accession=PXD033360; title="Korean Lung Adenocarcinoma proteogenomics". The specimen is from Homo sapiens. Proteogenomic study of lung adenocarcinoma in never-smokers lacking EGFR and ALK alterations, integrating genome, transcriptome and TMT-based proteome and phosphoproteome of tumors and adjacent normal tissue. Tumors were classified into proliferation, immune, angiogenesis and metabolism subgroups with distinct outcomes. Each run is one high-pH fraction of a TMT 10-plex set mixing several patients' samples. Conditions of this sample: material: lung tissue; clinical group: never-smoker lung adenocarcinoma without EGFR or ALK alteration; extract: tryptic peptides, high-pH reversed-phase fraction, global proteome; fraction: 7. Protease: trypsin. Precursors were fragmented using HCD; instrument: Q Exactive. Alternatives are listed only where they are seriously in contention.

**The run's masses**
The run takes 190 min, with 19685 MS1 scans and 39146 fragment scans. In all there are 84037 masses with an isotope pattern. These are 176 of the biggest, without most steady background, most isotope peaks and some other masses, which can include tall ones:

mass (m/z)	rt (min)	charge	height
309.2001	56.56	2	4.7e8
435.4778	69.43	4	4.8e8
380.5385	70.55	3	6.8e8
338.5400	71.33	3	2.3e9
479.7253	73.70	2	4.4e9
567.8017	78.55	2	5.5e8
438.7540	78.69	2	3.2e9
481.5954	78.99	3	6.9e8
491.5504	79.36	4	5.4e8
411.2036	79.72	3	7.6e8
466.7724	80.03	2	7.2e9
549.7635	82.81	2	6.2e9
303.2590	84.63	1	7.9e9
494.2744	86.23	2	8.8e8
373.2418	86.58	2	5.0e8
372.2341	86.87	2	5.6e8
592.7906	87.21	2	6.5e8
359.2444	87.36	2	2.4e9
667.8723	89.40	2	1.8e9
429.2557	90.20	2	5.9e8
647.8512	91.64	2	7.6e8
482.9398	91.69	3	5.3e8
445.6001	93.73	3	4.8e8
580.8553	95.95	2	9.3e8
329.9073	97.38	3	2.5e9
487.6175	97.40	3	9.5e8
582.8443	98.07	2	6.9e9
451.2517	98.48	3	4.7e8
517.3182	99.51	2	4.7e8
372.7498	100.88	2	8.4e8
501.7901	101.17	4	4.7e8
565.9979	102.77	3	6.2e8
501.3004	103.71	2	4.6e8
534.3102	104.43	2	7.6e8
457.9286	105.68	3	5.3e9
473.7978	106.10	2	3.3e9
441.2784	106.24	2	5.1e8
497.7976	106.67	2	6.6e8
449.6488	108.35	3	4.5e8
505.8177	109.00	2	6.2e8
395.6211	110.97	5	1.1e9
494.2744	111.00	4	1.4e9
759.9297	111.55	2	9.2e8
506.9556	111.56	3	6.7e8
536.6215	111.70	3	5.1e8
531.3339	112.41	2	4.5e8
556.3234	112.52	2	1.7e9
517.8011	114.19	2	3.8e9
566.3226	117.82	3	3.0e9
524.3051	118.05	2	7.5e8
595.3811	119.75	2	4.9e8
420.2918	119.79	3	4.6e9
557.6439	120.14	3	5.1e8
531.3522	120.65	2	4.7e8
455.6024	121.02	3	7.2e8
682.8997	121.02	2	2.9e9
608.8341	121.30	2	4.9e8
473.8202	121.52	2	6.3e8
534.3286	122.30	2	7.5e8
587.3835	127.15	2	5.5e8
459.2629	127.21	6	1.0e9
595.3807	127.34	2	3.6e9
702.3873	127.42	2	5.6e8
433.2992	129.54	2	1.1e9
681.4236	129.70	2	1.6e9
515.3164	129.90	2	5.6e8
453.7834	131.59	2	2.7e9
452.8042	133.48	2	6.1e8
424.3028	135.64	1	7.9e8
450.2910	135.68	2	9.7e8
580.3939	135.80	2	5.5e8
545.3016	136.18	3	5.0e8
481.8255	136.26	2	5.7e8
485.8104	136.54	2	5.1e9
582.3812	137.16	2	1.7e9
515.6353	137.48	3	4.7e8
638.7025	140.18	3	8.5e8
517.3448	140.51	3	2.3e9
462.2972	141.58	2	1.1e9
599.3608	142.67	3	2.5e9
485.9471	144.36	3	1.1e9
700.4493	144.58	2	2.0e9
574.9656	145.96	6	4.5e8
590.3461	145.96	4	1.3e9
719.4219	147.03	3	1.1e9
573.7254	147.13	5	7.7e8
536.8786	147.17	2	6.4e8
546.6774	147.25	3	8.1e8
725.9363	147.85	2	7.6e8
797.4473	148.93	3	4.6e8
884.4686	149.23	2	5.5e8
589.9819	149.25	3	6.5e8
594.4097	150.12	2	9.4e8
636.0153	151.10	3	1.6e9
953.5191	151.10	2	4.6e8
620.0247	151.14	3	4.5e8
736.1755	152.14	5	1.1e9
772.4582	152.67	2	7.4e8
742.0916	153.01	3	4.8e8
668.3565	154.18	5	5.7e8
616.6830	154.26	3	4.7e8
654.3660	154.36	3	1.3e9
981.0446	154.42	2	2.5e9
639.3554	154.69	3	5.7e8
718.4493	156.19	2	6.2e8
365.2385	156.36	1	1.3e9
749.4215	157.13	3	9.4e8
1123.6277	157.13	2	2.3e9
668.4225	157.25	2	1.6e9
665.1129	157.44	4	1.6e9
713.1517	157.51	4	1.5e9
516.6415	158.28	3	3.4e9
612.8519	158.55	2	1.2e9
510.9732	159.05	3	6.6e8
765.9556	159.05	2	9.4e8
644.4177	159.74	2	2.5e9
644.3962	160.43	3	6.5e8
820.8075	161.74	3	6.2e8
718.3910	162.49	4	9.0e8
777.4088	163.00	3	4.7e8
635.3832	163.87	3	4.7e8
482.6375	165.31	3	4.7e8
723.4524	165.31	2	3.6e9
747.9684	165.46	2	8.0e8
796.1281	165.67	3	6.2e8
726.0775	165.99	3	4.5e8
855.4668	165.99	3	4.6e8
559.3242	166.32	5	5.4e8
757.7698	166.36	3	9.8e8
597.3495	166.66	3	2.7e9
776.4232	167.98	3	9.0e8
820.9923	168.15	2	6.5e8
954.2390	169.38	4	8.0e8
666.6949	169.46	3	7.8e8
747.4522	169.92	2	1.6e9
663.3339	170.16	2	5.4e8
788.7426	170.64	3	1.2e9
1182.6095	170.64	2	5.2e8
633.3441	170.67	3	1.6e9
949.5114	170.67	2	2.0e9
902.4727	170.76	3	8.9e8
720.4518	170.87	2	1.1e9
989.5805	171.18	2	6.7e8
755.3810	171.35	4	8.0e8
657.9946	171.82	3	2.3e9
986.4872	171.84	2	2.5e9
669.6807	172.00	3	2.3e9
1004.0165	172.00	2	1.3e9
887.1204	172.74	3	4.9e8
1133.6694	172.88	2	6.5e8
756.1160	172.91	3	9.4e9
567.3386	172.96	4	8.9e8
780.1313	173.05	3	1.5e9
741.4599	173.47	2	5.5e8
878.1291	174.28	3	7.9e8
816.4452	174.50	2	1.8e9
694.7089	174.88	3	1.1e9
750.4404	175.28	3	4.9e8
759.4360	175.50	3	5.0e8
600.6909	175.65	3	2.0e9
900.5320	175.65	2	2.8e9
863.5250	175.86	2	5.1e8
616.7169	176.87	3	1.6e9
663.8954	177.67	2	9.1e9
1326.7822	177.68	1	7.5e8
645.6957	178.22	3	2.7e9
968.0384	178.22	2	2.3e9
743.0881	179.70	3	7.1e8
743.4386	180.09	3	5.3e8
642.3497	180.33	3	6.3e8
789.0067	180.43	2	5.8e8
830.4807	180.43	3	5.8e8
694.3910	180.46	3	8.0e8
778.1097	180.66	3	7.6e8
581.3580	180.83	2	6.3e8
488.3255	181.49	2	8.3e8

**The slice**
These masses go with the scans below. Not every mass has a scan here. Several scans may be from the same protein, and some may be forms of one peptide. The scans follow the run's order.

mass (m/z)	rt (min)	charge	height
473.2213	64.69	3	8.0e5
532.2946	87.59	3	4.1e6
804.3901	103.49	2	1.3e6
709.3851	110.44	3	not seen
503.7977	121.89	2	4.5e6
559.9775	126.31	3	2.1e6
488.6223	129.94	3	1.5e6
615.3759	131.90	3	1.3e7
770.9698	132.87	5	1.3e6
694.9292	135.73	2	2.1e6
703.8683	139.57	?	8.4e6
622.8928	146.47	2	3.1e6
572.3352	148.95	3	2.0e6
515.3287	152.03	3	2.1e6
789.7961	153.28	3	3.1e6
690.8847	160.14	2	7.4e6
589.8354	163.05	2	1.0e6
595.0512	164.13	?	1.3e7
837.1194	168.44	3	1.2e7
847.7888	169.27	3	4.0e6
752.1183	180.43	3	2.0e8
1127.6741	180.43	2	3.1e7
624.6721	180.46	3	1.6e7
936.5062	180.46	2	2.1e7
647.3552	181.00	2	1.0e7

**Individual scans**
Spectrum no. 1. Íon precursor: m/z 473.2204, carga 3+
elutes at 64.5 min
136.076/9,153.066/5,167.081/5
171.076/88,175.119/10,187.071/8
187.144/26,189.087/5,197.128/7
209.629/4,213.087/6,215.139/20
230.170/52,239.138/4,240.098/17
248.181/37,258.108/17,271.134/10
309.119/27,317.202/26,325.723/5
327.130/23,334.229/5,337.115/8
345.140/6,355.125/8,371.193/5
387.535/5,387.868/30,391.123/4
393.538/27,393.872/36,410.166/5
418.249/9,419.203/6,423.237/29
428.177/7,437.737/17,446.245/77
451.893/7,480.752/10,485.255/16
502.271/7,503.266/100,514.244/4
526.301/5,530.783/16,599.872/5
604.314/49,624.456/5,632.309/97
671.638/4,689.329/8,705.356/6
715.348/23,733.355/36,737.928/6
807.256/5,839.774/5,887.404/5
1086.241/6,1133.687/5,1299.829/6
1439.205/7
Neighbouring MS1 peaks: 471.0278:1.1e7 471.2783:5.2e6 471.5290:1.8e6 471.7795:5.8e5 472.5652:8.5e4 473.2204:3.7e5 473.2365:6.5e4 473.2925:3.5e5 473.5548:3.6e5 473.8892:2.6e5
Explained peaks: none
Plausible peptides: unknown

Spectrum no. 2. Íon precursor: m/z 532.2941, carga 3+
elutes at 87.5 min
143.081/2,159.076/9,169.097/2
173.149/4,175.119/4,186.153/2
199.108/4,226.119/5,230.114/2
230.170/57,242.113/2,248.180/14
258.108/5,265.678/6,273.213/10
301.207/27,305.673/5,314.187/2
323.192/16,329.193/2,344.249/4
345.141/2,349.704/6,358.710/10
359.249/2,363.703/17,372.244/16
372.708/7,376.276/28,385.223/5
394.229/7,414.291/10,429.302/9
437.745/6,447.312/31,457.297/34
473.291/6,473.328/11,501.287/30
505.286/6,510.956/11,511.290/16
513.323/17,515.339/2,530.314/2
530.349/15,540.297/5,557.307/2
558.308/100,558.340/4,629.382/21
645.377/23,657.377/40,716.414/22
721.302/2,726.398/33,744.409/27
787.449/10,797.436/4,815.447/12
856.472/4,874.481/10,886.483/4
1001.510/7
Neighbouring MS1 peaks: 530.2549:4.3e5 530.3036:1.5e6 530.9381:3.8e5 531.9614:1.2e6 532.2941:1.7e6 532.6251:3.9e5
Explained peaks: y1 = 376.276; y2 = 447.312; b1 = 301.207; b2 = 372.244; b3 = 501.287; b4 = 558.308; b5 = 657.377; b6 = 744.409; b7 = 815.447; b8 = 886.483; b9 = 1001.510; y1-NH3 = 359.249; y2-H2O = 429.302; y3-CH4SO = 530.349; y4-CH4SO = 645.377; y7-CH4SO = 874.481; b4-H2O = 540.297; b6-H2O = 726.398; b7-H2O = 797.436; a1 = 273.213; a2 = 344.249; a3 = 473.291; a4 = 530.314; a5 = 629.382; a6 = 716.414; a7 = 787.449; precursor-CH4SO^3 = 510.956; internal-AA = 143.081; internal-SA = 159.076; internal-SAA = 230.114; internal-AEG = 258.108; internal-SAAD = 345.141; tag ion = 230.170; precursor-CH4SO^3 13C = 511.290
Plausible peptides: {"(+229.16)-AAEGVSAADM(+15.99)AK(+229.16)": 0.90}

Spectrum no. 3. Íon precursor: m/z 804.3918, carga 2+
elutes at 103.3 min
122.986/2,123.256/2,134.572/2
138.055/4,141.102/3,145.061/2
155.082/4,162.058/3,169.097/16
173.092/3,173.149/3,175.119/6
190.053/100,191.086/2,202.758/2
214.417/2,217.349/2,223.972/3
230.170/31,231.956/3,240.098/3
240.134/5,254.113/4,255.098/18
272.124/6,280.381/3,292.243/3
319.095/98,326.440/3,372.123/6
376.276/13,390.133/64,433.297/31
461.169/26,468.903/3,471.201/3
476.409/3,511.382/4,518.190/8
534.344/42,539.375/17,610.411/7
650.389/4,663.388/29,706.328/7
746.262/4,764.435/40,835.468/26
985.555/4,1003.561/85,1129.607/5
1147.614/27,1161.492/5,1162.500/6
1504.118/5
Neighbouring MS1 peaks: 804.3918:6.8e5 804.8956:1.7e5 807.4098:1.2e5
Explained peaks: y1 = 376.276; y2 = 433.297; y3 = 534.344; y4 = 663.388; y5 = 764.435; y6 = 835.468; y8 = 1003.561; y10 = 1147.614; b1 = 190.053; b2 = 319.095; b3 = 390.133; b4 = 461.169; b5 = 518.190; y8-H2O = 985.555; y10-H2O = 1129.607; b2-CH4SO = 255.098; b3-H2O = 372.123; a1 = 162.058; internal-PA-CO = 141.102; internal-GS = 145.061; internal-AT-H2O = 155.082; internal-PA = 169.097; internal-AT = 173.092; internal-PAA = 240.134; internal-EAA-H2O = 254.113; internal-EAA = 272.124; tag ion = 230.170
Plausible peptides: {"(+42.01)-M(+15.99)EAAGSPAATETGK(+229.16)": 0.99}

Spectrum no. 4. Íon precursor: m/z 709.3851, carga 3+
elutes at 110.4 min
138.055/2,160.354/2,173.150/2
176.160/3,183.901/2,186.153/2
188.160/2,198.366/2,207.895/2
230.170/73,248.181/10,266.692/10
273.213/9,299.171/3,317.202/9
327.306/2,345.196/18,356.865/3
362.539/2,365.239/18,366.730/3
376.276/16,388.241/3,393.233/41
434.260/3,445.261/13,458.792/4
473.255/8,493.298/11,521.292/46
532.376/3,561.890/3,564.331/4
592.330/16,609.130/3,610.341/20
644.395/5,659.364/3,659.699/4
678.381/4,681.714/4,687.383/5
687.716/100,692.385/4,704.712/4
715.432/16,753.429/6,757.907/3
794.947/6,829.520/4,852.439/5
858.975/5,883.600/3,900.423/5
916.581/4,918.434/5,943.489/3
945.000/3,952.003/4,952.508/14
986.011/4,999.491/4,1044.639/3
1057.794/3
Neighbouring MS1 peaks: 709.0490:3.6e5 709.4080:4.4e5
Explained peaks: y1 = 376.276; y2 = 532.376; y2^2 = 266.692; y4^2 = 366.730; y6 = 916.581; y6^2 = 458.792; y7 = 1044.639; y12^2 = 753.429; b1 = 345.196; b2 = 473.255; y3-NH3 = 644.395; y4-NH3 = 715.432; b7-CH4SO = 918.434; a1 = 317.202; a2 = 445.261; precursor-CH4SO^3 = 687.716; tag ion = 230.170
Plausible peptides: {"(+229.16)-DQM(+15.99)STSSVQALAERK(+229.16) via the M+1 peak": 0.99}

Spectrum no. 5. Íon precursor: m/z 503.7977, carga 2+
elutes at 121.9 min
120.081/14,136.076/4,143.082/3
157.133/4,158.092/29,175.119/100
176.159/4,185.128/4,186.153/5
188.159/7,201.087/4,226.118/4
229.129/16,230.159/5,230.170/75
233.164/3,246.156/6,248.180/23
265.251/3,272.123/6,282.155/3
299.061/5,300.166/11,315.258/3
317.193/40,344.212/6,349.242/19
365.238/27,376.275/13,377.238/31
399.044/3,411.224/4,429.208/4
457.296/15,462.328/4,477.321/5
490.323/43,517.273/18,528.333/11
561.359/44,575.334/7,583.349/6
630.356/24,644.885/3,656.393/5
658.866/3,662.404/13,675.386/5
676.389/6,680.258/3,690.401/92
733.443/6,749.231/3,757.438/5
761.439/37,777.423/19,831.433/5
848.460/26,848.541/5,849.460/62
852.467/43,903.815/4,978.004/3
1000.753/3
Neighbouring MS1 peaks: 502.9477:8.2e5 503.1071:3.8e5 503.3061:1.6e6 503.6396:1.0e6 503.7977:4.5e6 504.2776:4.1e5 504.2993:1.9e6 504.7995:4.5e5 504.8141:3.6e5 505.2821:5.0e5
Explained peaks: y1 = 175.119; y2 = 246.156; y3 = 317.193; y5 = 517.273; y6 = 630.356; b1 = 377.238; b2 = 490.323; b3 = 561.359; b4 = 690.401; b5 = 761.439; y1-NH3 = 158.092; y2-NH3 = 229.129; y3-NH3 = 300.166; y4-NH3 = 429.208; a1 = 349.242; a2 = 462.328; a4 = 662.404; a5 = 733.443; internal-AA = 143.082; internal-LA-CO = 157.133; internal-LA = 185.128; internal-AE = 201.087; internal-AEA = 272.123; immonium F = 120.081; tag ion = 230.170
Plausible peptides: {"(+229.16)-FLAEAAR": 0.98}

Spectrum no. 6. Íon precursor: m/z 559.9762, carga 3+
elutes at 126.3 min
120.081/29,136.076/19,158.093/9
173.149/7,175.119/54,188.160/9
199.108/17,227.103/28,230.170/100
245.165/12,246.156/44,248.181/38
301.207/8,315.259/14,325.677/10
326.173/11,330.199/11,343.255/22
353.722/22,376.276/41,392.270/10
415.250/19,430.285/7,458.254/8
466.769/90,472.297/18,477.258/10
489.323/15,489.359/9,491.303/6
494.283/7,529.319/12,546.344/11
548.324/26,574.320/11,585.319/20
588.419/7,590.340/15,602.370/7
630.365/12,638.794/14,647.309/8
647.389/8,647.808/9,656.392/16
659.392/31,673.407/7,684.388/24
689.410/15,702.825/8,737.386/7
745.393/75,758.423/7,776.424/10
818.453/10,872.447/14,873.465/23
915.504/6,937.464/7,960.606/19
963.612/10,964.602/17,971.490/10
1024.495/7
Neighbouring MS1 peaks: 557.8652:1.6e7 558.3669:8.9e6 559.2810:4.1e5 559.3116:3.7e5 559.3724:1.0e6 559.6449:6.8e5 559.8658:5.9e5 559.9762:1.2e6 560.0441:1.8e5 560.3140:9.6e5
Explained peaks: y1 = 175.119; y3 = 494.283; y5^2 = 353.722; y7^2 = 466.769; b1 = 343.255; b2 = 472.297; b3 = 529.319; b4 = 630.365; b5 = 745.393; b7 = 971.490; y1-NH3 = 158.093; y3-NH3 = 477.258; y4-NH3 = 590.340; y5-NH3 = 689.410; y6-NH3 = 818.453; y7-NH3 = 915.504; y7-NH3^2 = 458.254; a1 = 315.259; a4 = 602.370; internal-PEV = 326.173; internal-PEVLYR = 758.423; immonium Y = 136.076; tag ion = 230.170
Plausible peptides: {"(+229.16)-LEGTDPEVLYRR via the M+1 peak": 0.99}

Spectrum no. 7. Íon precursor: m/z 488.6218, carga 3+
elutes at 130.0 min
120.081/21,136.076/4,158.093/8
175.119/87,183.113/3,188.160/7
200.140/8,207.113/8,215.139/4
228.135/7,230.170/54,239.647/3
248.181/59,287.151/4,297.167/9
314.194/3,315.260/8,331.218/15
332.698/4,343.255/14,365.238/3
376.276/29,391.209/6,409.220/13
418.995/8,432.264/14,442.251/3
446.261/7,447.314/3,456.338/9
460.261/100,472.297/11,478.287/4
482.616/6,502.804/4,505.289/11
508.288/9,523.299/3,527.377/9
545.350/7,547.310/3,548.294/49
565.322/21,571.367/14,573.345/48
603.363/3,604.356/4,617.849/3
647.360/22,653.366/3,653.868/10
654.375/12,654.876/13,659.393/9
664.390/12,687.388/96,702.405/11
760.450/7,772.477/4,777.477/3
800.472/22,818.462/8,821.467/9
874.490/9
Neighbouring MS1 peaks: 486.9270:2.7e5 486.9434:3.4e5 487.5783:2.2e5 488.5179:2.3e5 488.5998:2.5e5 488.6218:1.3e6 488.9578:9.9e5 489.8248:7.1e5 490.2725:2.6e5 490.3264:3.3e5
Explained peaks: y1 = 175.119; y3 = 478.287; y3^2 = 239.647; y4 = 565.322; y5 = 664.390; y5^2 = 332.698; y6 = 777.477; y7^2 = 446.261; y8^2 = 502.804; b1 = 331.218; b2 = 460.261; b3 = 573.345; b4 = 687.388; b5 = 800.472; y1-NH3 = 158.093; y2-NH3 = 314.194; y4-H2O = 547.310; y4-NH3 = 548.294; y5-NH3 = 647.360; y6-NH3 = 760.450; y7-NH3 = 874.490; b2-H2O = 442.251; a2 = 432.264; a3 = 545.350; a4 = 659.393; a5 = 772.477; precursor-H2O^3 = 482.616; internal-IN-CO = 200.140; internal-IN = 228.135; internal-SFR = 391.209; immonium F = 120.081; tag ion = 230.170
Plausible peptides: {"(+229.16)-TEINLVSFRR": 0.99}

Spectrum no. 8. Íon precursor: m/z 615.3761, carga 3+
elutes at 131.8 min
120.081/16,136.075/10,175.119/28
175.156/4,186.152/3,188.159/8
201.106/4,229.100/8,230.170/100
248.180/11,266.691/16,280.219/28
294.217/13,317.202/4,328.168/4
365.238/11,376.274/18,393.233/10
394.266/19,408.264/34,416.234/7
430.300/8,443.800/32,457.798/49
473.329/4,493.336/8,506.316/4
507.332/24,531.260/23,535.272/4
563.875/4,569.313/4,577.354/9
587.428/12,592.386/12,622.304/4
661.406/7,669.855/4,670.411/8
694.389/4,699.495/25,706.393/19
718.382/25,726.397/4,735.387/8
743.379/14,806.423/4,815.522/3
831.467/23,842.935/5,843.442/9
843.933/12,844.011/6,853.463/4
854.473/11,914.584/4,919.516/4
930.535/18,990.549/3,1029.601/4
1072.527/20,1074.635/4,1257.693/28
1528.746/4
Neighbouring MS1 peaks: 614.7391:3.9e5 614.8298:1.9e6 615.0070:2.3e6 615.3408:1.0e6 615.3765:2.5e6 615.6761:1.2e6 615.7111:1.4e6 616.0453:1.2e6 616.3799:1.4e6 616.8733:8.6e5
Explained peaks: y1 = 175.119; y7 = 718.382; y8 = 831.467; y8^2 = 416.234; y9 = 930.535; y10 = 1029.601; y12 = 1257.693; b1 = 587.428; b1^2 = 294.217; b3 = 815.522; b3^2 = 408.264; b4 = 914.584; b4^2 = 457.798; b5^2 = 507.332; b6^2 = 563.875; b7^2 = 592.386; b9-H2O^2 = 670.411; internal-PMV = 328.168; tag ion = 230.170
Plausible peptides: {"(+229.16)-K(+229.16)PMVVLGSSALQR": 0.99}

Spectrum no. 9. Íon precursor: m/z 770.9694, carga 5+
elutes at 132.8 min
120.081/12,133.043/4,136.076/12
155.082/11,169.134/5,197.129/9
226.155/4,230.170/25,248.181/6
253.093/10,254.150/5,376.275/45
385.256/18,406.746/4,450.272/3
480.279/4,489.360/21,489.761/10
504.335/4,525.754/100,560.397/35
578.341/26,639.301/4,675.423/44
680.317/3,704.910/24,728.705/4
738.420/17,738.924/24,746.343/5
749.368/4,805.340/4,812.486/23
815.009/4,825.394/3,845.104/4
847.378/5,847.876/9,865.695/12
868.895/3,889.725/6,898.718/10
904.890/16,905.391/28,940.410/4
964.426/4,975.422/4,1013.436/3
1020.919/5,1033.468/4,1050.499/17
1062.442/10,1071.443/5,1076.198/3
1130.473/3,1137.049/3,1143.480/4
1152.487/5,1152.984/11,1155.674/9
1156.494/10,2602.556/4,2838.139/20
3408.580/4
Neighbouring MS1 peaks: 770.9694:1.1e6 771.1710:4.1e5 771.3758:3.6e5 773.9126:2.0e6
Explained peaks: y1 = 376.275; y2 = 489.360; y3 = 560.397; y4 = 675.423; y5 = 812.486; y5^2 = 406.746; y6^2 = 480.279; y8 = 1155.674; y8^2 = 578.341; y11^2 = 704.910; b7 = 1050.499; b7^2 = 525.754; b11^2 = 746.343; b13^2 = 847.378; b14^2 = 904.890; b15^2 = 940.410; b18^2 = 1152.487; b21^3 = 865.695; b22^3 = 898.718; b7-NH3 = 1033.468; b10-H2O^2 = 680.317; b17-NH3^2 = 1062.442; b18-H2O^2 = 1143.480; internal-PG = 155.082; internal-VP-CO = 169.134; internal-VP = 197.129; internal-HD = 253.093; internal-PGV = 254.150; internal-PGVPV = 450.272; immonium F = 120.081; immonium C(cam) = 133.043; immonium Y = 136.076; tag ion = 230.170; b13^2 13C = 847.876; b14^2 13C = 905.391; b18^2 13C = 1152.984
Plausible peptides: {"(+229.16)-GC(+57.02)GQRFDPETNSDDAC(+57.02)TYHPGVPVFHDALK(+229.16) via the M+2 peak": 0.99}

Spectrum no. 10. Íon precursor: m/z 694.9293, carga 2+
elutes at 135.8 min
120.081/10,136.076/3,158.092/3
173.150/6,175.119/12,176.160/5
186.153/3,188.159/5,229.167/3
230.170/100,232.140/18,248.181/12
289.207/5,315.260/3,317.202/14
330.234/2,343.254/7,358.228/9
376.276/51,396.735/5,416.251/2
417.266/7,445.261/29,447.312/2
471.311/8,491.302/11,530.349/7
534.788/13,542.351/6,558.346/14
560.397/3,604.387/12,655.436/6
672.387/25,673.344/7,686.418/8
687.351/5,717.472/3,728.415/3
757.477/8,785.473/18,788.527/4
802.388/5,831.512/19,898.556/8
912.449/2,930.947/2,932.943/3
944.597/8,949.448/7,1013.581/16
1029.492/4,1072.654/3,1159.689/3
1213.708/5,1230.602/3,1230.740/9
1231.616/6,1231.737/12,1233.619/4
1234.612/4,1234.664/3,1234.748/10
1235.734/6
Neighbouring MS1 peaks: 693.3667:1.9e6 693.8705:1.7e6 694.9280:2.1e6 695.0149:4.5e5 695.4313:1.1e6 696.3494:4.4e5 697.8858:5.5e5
Explained peaks: y1 = 376.276; y2 = 491.302; y3 = 604.387; y4 = 717.472; y5 = 831.512; y6 = 944.597; y7 = 1072.654; b1 = 317.202; b2 = 445.261; b3 = 558.346; b4 = 672.387; b5 = 785.473; b6 = 898.556; b7 = 1013.581; a1 = 289.207; a2 = 417.266; a3 = 530.349; a5 = 757.477; precursor-NH3^2 = 686.418; tag ion = 230.170
Plausible peptides: {"(+229.16)-SQINLIDK(+229.16)": 0.99}

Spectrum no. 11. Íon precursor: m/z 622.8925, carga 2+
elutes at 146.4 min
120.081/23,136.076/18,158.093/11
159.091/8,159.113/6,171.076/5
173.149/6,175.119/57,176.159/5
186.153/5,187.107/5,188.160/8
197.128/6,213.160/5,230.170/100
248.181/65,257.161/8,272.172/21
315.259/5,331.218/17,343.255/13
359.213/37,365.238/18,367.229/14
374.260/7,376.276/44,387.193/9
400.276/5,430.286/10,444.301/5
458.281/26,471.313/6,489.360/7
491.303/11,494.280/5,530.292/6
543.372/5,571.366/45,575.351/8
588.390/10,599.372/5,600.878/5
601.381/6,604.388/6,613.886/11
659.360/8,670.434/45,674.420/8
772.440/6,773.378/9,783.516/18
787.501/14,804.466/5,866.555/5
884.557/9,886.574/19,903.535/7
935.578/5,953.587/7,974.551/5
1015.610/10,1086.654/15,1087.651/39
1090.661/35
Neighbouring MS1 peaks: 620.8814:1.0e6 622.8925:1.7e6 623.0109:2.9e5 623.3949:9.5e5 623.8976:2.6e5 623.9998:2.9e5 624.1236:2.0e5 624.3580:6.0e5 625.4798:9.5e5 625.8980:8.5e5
Explained peaks: y1 = 175.119; y5 = 575.351; y6 = 674.420; y7 = 787.501; y8 = 886.574; b1 = 359.213; b2 = 458.281; b3 = 571.366; b4 = 670.434; b5 = 783.516; y1-NH3 = 158.093; y2-NH3 = 257.161; b6-H2O = 866.555; b7-H2O = 953.587; a1 = 331.218; a2 = 430.286; a3 = 543.372; precursor-H2O^2 = 613.886; tag ion = 230.170
Plausible peptides: {"(+229.16)-EVLVLTSVR": 0.99}

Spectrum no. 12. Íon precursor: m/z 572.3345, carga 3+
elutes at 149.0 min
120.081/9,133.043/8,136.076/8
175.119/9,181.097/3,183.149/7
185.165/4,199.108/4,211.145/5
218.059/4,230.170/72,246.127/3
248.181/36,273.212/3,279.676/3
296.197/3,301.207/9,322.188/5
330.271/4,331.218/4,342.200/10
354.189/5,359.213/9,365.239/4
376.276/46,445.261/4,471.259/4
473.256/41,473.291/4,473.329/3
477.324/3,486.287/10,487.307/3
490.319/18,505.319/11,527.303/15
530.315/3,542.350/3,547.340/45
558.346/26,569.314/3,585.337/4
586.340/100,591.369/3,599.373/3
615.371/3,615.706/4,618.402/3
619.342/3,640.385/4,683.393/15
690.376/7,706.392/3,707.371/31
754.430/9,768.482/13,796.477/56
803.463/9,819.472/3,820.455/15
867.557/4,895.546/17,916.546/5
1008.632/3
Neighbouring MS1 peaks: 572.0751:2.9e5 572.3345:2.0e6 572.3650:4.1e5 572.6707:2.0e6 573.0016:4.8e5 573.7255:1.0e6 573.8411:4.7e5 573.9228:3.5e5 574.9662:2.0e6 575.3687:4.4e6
Explained peaks: y1 = 376.276; y2 = 490.319; y3 = 547.340; y4 = 707.371; y4^2 = 354.189; y5 = 820.455; b1 = 359.213; b2 = 473.256; b3 = 586.340; b4 = 683.393; b5 = 796.477; b6 = 895.546; b7 = 1008.632; y2-NH3 = 473.291; y3-NH3 = 530.315; b3-NH3 = 569.314; a1 = 331.218; a2 = 445.261; a3 = 558.346; a5 = 768.482; internal-IP-CO = 183.149; internal-IP = 211.145; internal-C(+57.02)G = 218.059; immonium C(cam) = 133.043; tag ion = 230.170
Plausible peptides: {"(+229.16)-ENIPIVLC(+57.02)GNK(+229.16)": 0.99}

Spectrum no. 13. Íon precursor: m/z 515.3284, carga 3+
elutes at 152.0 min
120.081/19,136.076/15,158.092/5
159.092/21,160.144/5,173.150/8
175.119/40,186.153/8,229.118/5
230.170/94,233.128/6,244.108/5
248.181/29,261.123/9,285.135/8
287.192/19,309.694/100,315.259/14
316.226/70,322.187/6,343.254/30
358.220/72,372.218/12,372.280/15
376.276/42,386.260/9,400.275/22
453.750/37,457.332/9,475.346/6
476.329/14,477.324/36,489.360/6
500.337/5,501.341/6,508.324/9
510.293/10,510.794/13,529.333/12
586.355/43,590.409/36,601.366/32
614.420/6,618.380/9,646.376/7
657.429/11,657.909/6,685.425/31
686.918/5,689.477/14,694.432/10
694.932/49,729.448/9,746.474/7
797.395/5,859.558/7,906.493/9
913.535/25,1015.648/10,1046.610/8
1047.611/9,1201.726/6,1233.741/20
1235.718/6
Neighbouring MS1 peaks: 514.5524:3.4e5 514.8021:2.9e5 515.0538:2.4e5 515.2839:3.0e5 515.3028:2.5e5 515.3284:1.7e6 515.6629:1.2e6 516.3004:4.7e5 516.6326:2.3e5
Explained peaks: y1 = 175.119; y3^2 = 316.226; y4 = 746.474; y5 = 859.558; y7 = 1015.648; y7^2 = 508.324; y8 = 1201.726; y8^2 = 601.366; b1 = 343.254; b2 = 529.333; b3 = 586.355; b4 = 685.425; b6 = 913.535; y1-NH3 = 158.092; y3-NH3 = 614.420; y4-NH3 = 729.448; a1 = 315.259; a2 = 501.341; a4 = 657.429; immonium W = 159.092; tag ion = 230.170
Plausible peptides: {"(+229.16)-LWGVIDVK(+229.16)R": 0.99}

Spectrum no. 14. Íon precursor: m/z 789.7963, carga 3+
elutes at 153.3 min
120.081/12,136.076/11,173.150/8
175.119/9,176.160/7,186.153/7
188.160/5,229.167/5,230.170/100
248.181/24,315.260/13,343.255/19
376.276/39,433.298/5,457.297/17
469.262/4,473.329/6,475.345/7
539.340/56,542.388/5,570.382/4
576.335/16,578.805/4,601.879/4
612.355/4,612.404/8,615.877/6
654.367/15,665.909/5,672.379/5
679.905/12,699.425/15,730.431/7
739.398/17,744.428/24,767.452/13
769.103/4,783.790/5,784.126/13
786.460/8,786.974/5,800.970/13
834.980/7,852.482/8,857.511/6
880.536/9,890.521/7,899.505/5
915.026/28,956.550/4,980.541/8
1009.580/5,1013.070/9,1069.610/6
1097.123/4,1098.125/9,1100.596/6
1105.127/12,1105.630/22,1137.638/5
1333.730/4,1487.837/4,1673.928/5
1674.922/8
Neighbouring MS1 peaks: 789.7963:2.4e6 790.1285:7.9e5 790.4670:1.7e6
Explained peaks: y1 = 376.276; y2 = 539.340; y3 = 654.367; y4 = 767.452; y5 = 880.536; y6 = 1009.580; y7 = 1137.638; y10^2 = 834.980; y11^2 = 899.505; y13^2 = 1013.070; b1 = 343.255; b2 = 457.297; b3 = 570.382; b4 = 699.425; b5 = 786.460; b7^2 = 615.877; b8^2 = 679.905; b9 = 1487.837; b9^2 = 744.428; b10^2 = 800.970; b11^2 = 857.511; b12^2 = 915.026; a1 = 315.260; a3 = 542.388; precursor-H2O^3 = 783.790; precursor-NH3^3 = 784.126; immonium Y = 136.076; tag ion = 230.170
Plausible peptides: {"(+229.16)-LNLESSK(+229.16)QELIDYK(+229.16)": 0.99}

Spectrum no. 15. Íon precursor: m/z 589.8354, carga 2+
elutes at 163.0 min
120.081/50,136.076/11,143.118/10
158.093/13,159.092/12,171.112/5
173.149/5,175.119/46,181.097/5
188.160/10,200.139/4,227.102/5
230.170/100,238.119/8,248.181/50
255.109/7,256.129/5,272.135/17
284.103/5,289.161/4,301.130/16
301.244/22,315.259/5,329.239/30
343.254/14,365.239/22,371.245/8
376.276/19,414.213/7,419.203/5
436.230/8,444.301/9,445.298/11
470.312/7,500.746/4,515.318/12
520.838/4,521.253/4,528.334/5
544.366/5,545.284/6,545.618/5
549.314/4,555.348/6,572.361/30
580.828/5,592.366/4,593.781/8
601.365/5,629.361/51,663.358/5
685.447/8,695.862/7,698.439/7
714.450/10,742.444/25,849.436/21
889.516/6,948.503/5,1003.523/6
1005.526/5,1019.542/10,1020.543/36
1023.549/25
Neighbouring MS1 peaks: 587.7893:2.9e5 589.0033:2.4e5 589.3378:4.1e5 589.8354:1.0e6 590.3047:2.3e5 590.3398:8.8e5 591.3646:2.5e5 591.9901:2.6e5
Explained peaks: y1 = 175.119; y2 = 289.161; y3 = 436.230; y4 = 549.314; y5 = 663.358; y6 = 849.436; b1 = 329.239; b2 = 515.318; b3 = 629.361; b4 = 742.444; b5 = 889.516; y1-NH3 = 158.093; y2-NH3 = 272.135; y3-NH3 = 419.203; a1 = 301.244; a3 = 601.365; a4 = 714.450; precursor-NH3^2 = 580.828; internal-WNL = 414.213; immonium F = 120.081; immonium W = 159.092; tag ion = 230.170
Plausible peptides: {"(+229.16)-VWNLFNR via the M+1 peak": 0.90}

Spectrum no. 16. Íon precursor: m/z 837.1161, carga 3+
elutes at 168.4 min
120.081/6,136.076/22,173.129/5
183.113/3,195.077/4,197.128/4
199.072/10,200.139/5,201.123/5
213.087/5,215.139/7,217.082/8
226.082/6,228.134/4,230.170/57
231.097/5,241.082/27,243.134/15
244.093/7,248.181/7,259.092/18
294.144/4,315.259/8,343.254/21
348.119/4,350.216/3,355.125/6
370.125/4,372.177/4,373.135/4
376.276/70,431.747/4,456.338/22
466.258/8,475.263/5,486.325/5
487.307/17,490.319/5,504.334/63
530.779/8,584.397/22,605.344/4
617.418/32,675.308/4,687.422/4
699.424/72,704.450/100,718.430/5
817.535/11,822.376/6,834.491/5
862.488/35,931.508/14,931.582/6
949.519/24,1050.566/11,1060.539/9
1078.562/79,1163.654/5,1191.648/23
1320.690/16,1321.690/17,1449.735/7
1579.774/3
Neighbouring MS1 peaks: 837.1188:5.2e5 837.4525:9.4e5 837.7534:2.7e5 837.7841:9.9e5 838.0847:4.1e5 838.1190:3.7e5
Explained peaks: y1 = 376.276; y2 = 504.334; y3 = 617.418; y4 = 704.450; y5 = 817.535; y6 = 931.582; b1 = 343.254; b2 = 456.338; b3 = 584.397; b4 = 699.424; b5 = 862.488; b6 = 949.519; b7 = 1078.562; b8 = 1191.648; b9 = 1320.690; b10 = 1449.735; y2-H2O = 486.325; y2-NH3 = 487.307; y4-NH3 = 687.422; b6-H2O = 931.508; a1 = 315.259; a5 = 834.491; a7 = 1050.566; a8 = 1163.654; internal-IS-CO = 173.129; internal-IS-H2O = 183.113; internal-SE-H2O = 199.072; internal-NI-CO = 200.139; internal-IS = 201.123; internal-EL-CO = 215.139; internal-SE = 217.082; internal-NI = 228.134; internal-EE-CO = 231.097; internal-EE-H2O = 241.082; internal-EL = 243.134; internal-QD = 244.093; internal-EE = 259.092; internal-EEN-H2O = 355.125; internal-ELE = 372.177; internal-EEN = 373.135; immonium Y = 136.076; tag ion = 230.170; b9 13C = 1321.690
Plausible peptides: {"(+229.16)-LLQDYSELEEENISLQK(+229.16)": 0.99}

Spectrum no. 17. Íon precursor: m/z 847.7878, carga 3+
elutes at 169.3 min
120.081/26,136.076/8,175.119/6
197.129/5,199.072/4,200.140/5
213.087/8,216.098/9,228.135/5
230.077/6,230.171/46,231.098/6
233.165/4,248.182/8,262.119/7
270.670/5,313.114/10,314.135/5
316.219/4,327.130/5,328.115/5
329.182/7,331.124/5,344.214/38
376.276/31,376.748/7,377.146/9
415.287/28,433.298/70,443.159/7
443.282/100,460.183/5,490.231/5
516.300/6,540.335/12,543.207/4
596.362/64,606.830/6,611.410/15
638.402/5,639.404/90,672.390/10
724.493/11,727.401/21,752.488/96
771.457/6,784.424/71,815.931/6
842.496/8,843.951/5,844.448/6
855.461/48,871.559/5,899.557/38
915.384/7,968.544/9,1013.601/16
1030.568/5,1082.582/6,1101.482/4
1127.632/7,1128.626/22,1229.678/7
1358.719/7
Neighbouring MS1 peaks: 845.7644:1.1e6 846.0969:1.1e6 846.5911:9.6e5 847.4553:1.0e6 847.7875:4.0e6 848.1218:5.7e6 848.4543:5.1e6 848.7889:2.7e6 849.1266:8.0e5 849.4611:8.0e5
Explained peaks: y1 = 376.276; y2 = 433.298; y3 = 596.362; y4 = 727.401; y5 = 784.424; y6 = 855.461; y7 = 968.544; y8 = 1082.582; b1 = 344.214; b2 = 443.282; b3 = 540.335; b4 = 639.404; b5 = 752.488; b6 = 899.557; b7 = 1013.601; b8 = 1128.626; b9 = 1229.678; b10 = 1358.719; a1 = 316.219; a2 = 415.287; a4 = 611.410; a5 = 724.493; a6 = 871.559; internal-VP = 197.129; internal-NL-CO = 200.140; internal-TE-H2O = 213.087; internal-TN = 216.098; internal-NL = 228.135; internal-ND = 230.077; internal-TE = 231.098; internal-FN = 262.119; internal-NDT-H2O = 313.114; internal-TNL = 329.182; internal-NDT = 331.124; internal-FND = 377.146; internal-LFND = 490.231; immonium F = 120.081; immonium Y = 136.076; tag ion = 230.171
Plausible peptides: {"(+229.16)-NVPVLFNDTETNLAGMYGK(+229.16)": 0.99}

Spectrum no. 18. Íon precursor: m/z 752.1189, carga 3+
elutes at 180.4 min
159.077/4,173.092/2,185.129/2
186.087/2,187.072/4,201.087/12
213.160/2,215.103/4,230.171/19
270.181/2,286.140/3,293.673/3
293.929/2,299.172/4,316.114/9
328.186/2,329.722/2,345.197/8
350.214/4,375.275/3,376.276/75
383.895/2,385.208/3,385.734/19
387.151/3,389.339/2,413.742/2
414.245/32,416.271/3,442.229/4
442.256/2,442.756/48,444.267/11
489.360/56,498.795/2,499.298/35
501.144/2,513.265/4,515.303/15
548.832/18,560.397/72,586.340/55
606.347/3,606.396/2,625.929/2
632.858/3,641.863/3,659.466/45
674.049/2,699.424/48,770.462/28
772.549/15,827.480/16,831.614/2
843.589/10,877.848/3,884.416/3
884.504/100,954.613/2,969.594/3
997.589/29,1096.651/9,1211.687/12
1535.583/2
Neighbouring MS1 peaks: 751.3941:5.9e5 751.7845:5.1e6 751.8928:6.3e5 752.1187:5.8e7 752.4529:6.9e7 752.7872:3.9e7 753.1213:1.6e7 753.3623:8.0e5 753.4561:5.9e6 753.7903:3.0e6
Explained peaks: y1 = 376.276; y2 = 489.360; y3 = 560.397; y4 = 659.466; y5 = 772.549; y6 = 843.589; b1 = 345.197; b2 = 444.267; b3 = 515.303; b4 = 586.340; b5 = 699.424; b6 = 770.462; b7 = 827.480; b8 = 884.504; b9 = 997.589; b10 = 1096.651; b11 = 1211.687; y7-H2O = 954.613; a2 = 416.271; a9 = 969.594; internal-DA-CO = 159.077; internal-AE-CO = 173.092; internal-AI = 185.129; internal-AGG = 186.087; internal-DA = 187.072; internal-AE = 201.087; internal-LV = 213.160; internal-VD = 215.103; internal-GLV = 270.181; internal-VDA = 286.140; internal-IAGG = 299.172; internal-DAE = 316.114; internal-LVD = 328.186; internal-GLVD = 385.208; internal-DAEA = 387.151; tag ion = 230.171
Plausible peptides: {"(+229.16)-DVAAIAGGLVDAEALVALK(+229.16)": 0.99}

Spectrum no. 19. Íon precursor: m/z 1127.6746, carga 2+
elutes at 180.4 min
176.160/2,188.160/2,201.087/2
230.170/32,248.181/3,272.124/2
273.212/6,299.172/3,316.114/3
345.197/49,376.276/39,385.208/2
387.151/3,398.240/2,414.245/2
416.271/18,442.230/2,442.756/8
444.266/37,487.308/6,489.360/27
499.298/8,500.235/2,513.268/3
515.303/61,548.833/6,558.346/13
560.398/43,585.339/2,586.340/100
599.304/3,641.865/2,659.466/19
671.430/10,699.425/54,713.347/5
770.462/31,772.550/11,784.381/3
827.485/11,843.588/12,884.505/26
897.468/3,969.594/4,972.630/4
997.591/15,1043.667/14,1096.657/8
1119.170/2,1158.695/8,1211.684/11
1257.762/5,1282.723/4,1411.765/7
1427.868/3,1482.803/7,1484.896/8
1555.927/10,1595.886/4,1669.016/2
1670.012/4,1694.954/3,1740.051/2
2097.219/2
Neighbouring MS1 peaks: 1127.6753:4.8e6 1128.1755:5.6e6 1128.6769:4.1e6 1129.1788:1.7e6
Same neutral mass as scan 18, at another charge and at about the same time. Recurring here: that scan's b10, b11, y1, y2, y3, y4, y5 and y6.
Explained peaks: y1 = 376.276; y2 = 489.360; y3 = 560.398; y4 = 659.466; y5 = 772.550; y6 = 843.588; y7 = 972.630; y8 = 1043.667; y9 = 1158.695; y10 = 1257.762; y12 = 1427.868; y13 = 1484.896; y14 = 1555.927; y15 = 1669.016; y16 = 1740.051; b1 = 345.197; b2 = 444.266; b3 = 515.303; b4 = 586.340; b5 = 699.425; b6 = 770.462; b7 = 827.485; b8 = 884.505; b9 = 997.591; b10 = 1096.657; b11 = 1211.684; b12 = 1282.723; b13 = 1411.765; b14 = 1482.803; b15 = 1595.886; b16 = 1694.954; a2 = 416.271; a3 = 487.308; a4 = 558.346; a5 = 671.430; a9 = 969.594; precursor-NH3^2 = 1119.170; internal-AE = 201.087; internal-AEA = 272.124; internal-IAGG = 299.172; internal-DAE = 316.114; internal-GLVD = 385.208; internal-DAEA = 387.151; tag ion = 230.170; y15 13C = 1670.012
Plausible peptides: {"(+229.16)-DVAAIAGGLVDAEALVALK(+229.16)": 0.99}

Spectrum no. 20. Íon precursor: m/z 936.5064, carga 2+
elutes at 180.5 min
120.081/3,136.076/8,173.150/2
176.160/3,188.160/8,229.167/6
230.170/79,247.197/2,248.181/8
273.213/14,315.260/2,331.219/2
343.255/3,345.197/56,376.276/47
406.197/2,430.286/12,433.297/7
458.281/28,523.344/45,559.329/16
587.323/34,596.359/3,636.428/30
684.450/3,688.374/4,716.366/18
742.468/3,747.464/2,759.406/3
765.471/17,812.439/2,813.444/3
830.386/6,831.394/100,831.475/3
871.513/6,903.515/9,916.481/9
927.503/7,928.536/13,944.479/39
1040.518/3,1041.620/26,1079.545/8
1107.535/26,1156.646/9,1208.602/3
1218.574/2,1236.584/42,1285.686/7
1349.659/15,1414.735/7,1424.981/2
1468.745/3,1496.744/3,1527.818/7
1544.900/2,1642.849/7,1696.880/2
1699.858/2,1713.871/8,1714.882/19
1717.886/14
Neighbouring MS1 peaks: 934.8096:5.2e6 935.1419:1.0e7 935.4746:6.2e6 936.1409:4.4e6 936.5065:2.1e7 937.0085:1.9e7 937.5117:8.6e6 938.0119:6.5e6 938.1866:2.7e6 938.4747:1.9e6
Explained peaks: y1 = 376.276; y2 = 523.344; y3 = 636.428; y4 = 765.471; y5 = 928.536; y6 = 1041.620; y7 = 1156.646; y8 = 1285.686; y9 = 1414.735; y10 = 1527.818; b1 = 345.197; b2 = 458.281; b3 = 587.323; b4 = 716.366; b5 = 831.394; b6 = 944.479; b7 = 1107.535; b8 = 1236.584; b9 = 1349.659; b10 = 1496.744; y4-H2O = 747.464; b8-H2O = 1218.574; a2 = 430.286; a3 = 559.329; a4 = 688.374; a6 = 916.481; a7 = 1079.545; a10 = 1468.745; precursor-H2O^2 = 927.503; internal-LYE = 406.197; immonium F = 120.081; immonium Y = 136.076; tag ion = 230.170
Plausible peptides: {"(+229.16)-DLEEDLYELFK(+229.16)": 0.99}

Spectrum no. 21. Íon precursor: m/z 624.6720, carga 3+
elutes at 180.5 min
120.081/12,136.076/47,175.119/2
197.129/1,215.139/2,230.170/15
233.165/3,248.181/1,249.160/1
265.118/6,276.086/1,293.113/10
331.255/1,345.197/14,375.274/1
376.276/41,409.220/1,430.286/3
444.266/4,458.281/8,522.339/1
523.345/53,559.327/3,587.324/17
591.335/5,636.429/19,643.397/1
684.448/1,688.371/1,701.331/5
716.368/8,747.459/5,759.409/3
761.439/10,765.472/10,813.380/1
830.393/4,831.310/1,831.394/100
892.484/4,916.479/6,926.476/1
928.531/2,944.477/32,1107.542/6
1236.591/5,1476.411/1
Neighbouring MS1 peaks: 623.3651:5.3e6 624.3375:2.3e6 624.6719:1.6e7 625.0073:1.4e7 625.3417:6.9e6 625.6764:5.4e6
The same neutral mass as scan 20, in a different charge state and at about the same time. Recurring here: that scan's b6, b7, b8, y1, y2, y3, y4 and y5.
Explained peaks: y1 = 376.276; y2 = 523.345; y3 = 636.429; y4 = 765.472; y5 = 928.531; b1 = 345.197; b2 = 458.281; b3 = 587.324; b4 = 716.368; b5 = 831.394; b6 = 944.477; b7 = 1107.542; b8 = 1236.591; y4-H2O = 747.459; b5-H2O = 813.380; b6-H2O = 926.476; a2 = 430.286; a3 = 559.327; a4 = 688.371; a6 = 916.479; internal-YE-CO = 265.118; internal-YE = 293.113; immonium F = 120.081; immonium Y = 136.076; tag ion = 230.170
Plausible peptides: {"(+229.16)-DLEEDLYELFK(+229.16)": 0.99}

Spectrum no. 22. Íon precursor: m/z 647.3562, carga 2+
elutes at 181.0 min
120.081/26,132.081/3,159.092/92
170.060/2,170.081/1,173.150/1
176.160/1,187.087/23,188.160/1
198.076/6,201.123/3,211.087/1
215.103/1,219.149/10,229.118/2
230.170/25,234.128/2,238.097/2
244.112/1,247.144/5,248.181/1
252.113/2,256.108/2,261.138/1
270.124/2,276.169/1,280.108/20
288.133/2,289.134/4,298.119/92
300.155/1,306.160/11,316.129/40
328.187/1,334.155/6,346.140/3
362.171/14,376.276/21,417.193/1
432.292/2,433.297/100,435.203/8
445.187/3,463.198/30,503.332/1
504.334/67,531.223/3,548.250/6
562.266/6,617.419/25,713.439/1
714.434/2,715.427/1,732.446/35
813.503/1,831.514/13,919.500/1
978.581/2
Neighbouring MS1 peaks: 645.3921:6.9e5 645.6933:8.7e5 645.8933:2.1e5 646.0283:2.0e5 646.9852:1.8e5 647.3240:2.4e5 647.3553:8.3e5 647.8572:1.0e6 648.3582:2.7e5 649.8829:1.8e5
Explained peaks: y1 = 376.276; y2 = 433.297; y3 = 504.334; y4 = 617.419; y5 = 732.446; y6 = 831.514; y7 = 978.581; b2 = 316.129; b3 = 463.198; b4 = 562.266; y5-H2O = 714.434; y6-H2O = 813.503; b2-H2O = 298.119; b3-H2O = 445.187; a2 = 288.133; a3 = 435.203; internal-DL-CO = 201.123; internal-VD = 215.103; internal-FV-CO = 219.149; internal-DL = 229.118; internal-FV = 247.144; internal-DLA = 300.155; internal-WF-CO = 306.160; internal-VDL = 328.187; internal-WF = 334.155; internal-FVD = 362.171; internal-WFVD = 548.250; immonium F = 120.081; immonium W = 159.092; tag ion = 230.170
Plausible peptides: {"(+42.01)-SWFVDLAGK(+229.16)": 0.99}

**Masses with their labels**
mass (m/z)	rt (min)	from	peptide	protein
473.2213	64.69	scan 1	unknown	-
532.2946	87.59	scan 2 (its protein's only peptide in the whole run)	(+229.16)-AAEGVSAADM(+15.99)AK(+229.16)	RBM28 (rests on one peptide)
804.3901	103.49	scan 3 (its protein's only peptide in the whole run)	(+42.01)-M(+15.99)EAAGSPAATETGK(+229.16)	PYM1 (rests on one peptide)
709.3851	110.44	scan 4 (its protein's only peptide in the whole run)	(+229.16)-DQM(+15.99)STSSVQALAERK(+229.16) via the M+1 peak	STX6 (rests on one peptide)
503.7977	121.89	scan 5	(+229.16)-FLAEAAR	HECTD3
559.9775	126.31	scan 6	(+229.16)-LEGTDPEVLYRR via the M+1 peak	HECTD3
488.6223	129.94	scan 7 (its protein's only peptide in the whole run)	(+229.16)-TEINLVSFRR	CWC22 (rests on one peptide)
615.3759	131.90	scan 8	(+229.16)-K(+229.16)PMVVLGSSALQR	NDUFS1
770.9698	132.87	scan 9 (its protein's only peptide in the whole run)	(+229.16)-GC(+57.02)GQRFDPETNSDDAC(+57.02)TYHPGVPVFHDALK(+229.16) via the M+2 peak	CHORDC1 (rests on one peptide)
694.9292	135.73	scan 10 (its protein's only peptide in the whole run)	(+229.16)-SQINLIDK(+229.16)	NKTR (rests on one peptide)
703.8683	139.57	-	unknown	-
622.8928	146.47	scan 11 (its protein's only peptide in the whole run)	(+229.16)-EVLVLTSVR	PDCL (rests on one peptide)
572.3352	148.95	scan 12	(+229.16)-ENIPIVLC(+57.02)GNK(+229.16)	RAN
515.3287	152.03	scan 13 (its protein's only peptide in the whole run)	(+229.16)-LWGVIDVK(+229.16)R	CHORDC1 (rests on one peptide)
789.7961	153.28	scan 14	(+229.16)-LNLESSK(+229.16)QELIDYK(+229.16)	GOLGA5
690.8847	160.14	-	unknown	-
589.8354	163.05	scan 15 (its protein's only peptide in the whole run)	(+229.16)-VWNLFNR via the M+1 peak	PARP12 (rests on one peptide)
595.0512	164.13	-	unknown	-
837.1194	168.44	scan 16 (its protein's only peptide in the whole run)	(+229.16)-LLQDYSELEEENISLQK(+229.16)	BICD2 (rests on one peptide)
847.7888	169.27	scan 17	(+229.16)-NVPVLFNDTETNLAGMYGK(+229.16)	GOLGA5
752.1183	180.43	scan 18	(+229.16)-DVAAIAGGLVDAEALVALK(+229.16)	NDUFS1
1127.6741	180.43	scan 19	(+229.16)-DVAAIAGGLVDAEALVALK(+229.16)	NDUFS1
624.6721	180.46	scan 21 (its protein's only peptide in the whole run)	(+229.16)-DLEEDLYELFK(+229.16)	PI4K2A (rests on one peptide)
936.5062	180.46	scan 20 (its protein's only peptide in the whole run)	(+229.16)-DLEEDLYELFK(+229.16)	PI4K2A (rests on one peptide)
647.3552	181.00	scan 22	(+42.01)-SWFVDLAGK(+229.16)	GOLGA5

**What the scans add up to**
- Scans 5 and 6: 2 peptides of E3 ubiquitin-protein ligase HECTD3 (HECTD3, Q5T447). These scans cover residues 22-28 and 396-407 of its 861 residues.
- Scans 8, 18 and 19: 2 peptides of NADH-ubiquinone oxidoreductase 75 kDa subunit, mitochondrial (NDUFS1, P28331). These scans cover residues 337-355 and 471-483 of its 727 residues.
- Scans 9 and 13: 2 peptides of Cysteine and histidine-rich domain-containing protein 1 (CHORDC1, Q9UHD1). These scans cover residues 9-38 and 282-290 of its 332 residues.
- Scans 14, 17 and 22: 3 peptides of Golgin subfamily A member 5 (GOLGA5, Q8TBA6). These scans cover residues 2-10, 419-432 and 654-672 of its 731 residues.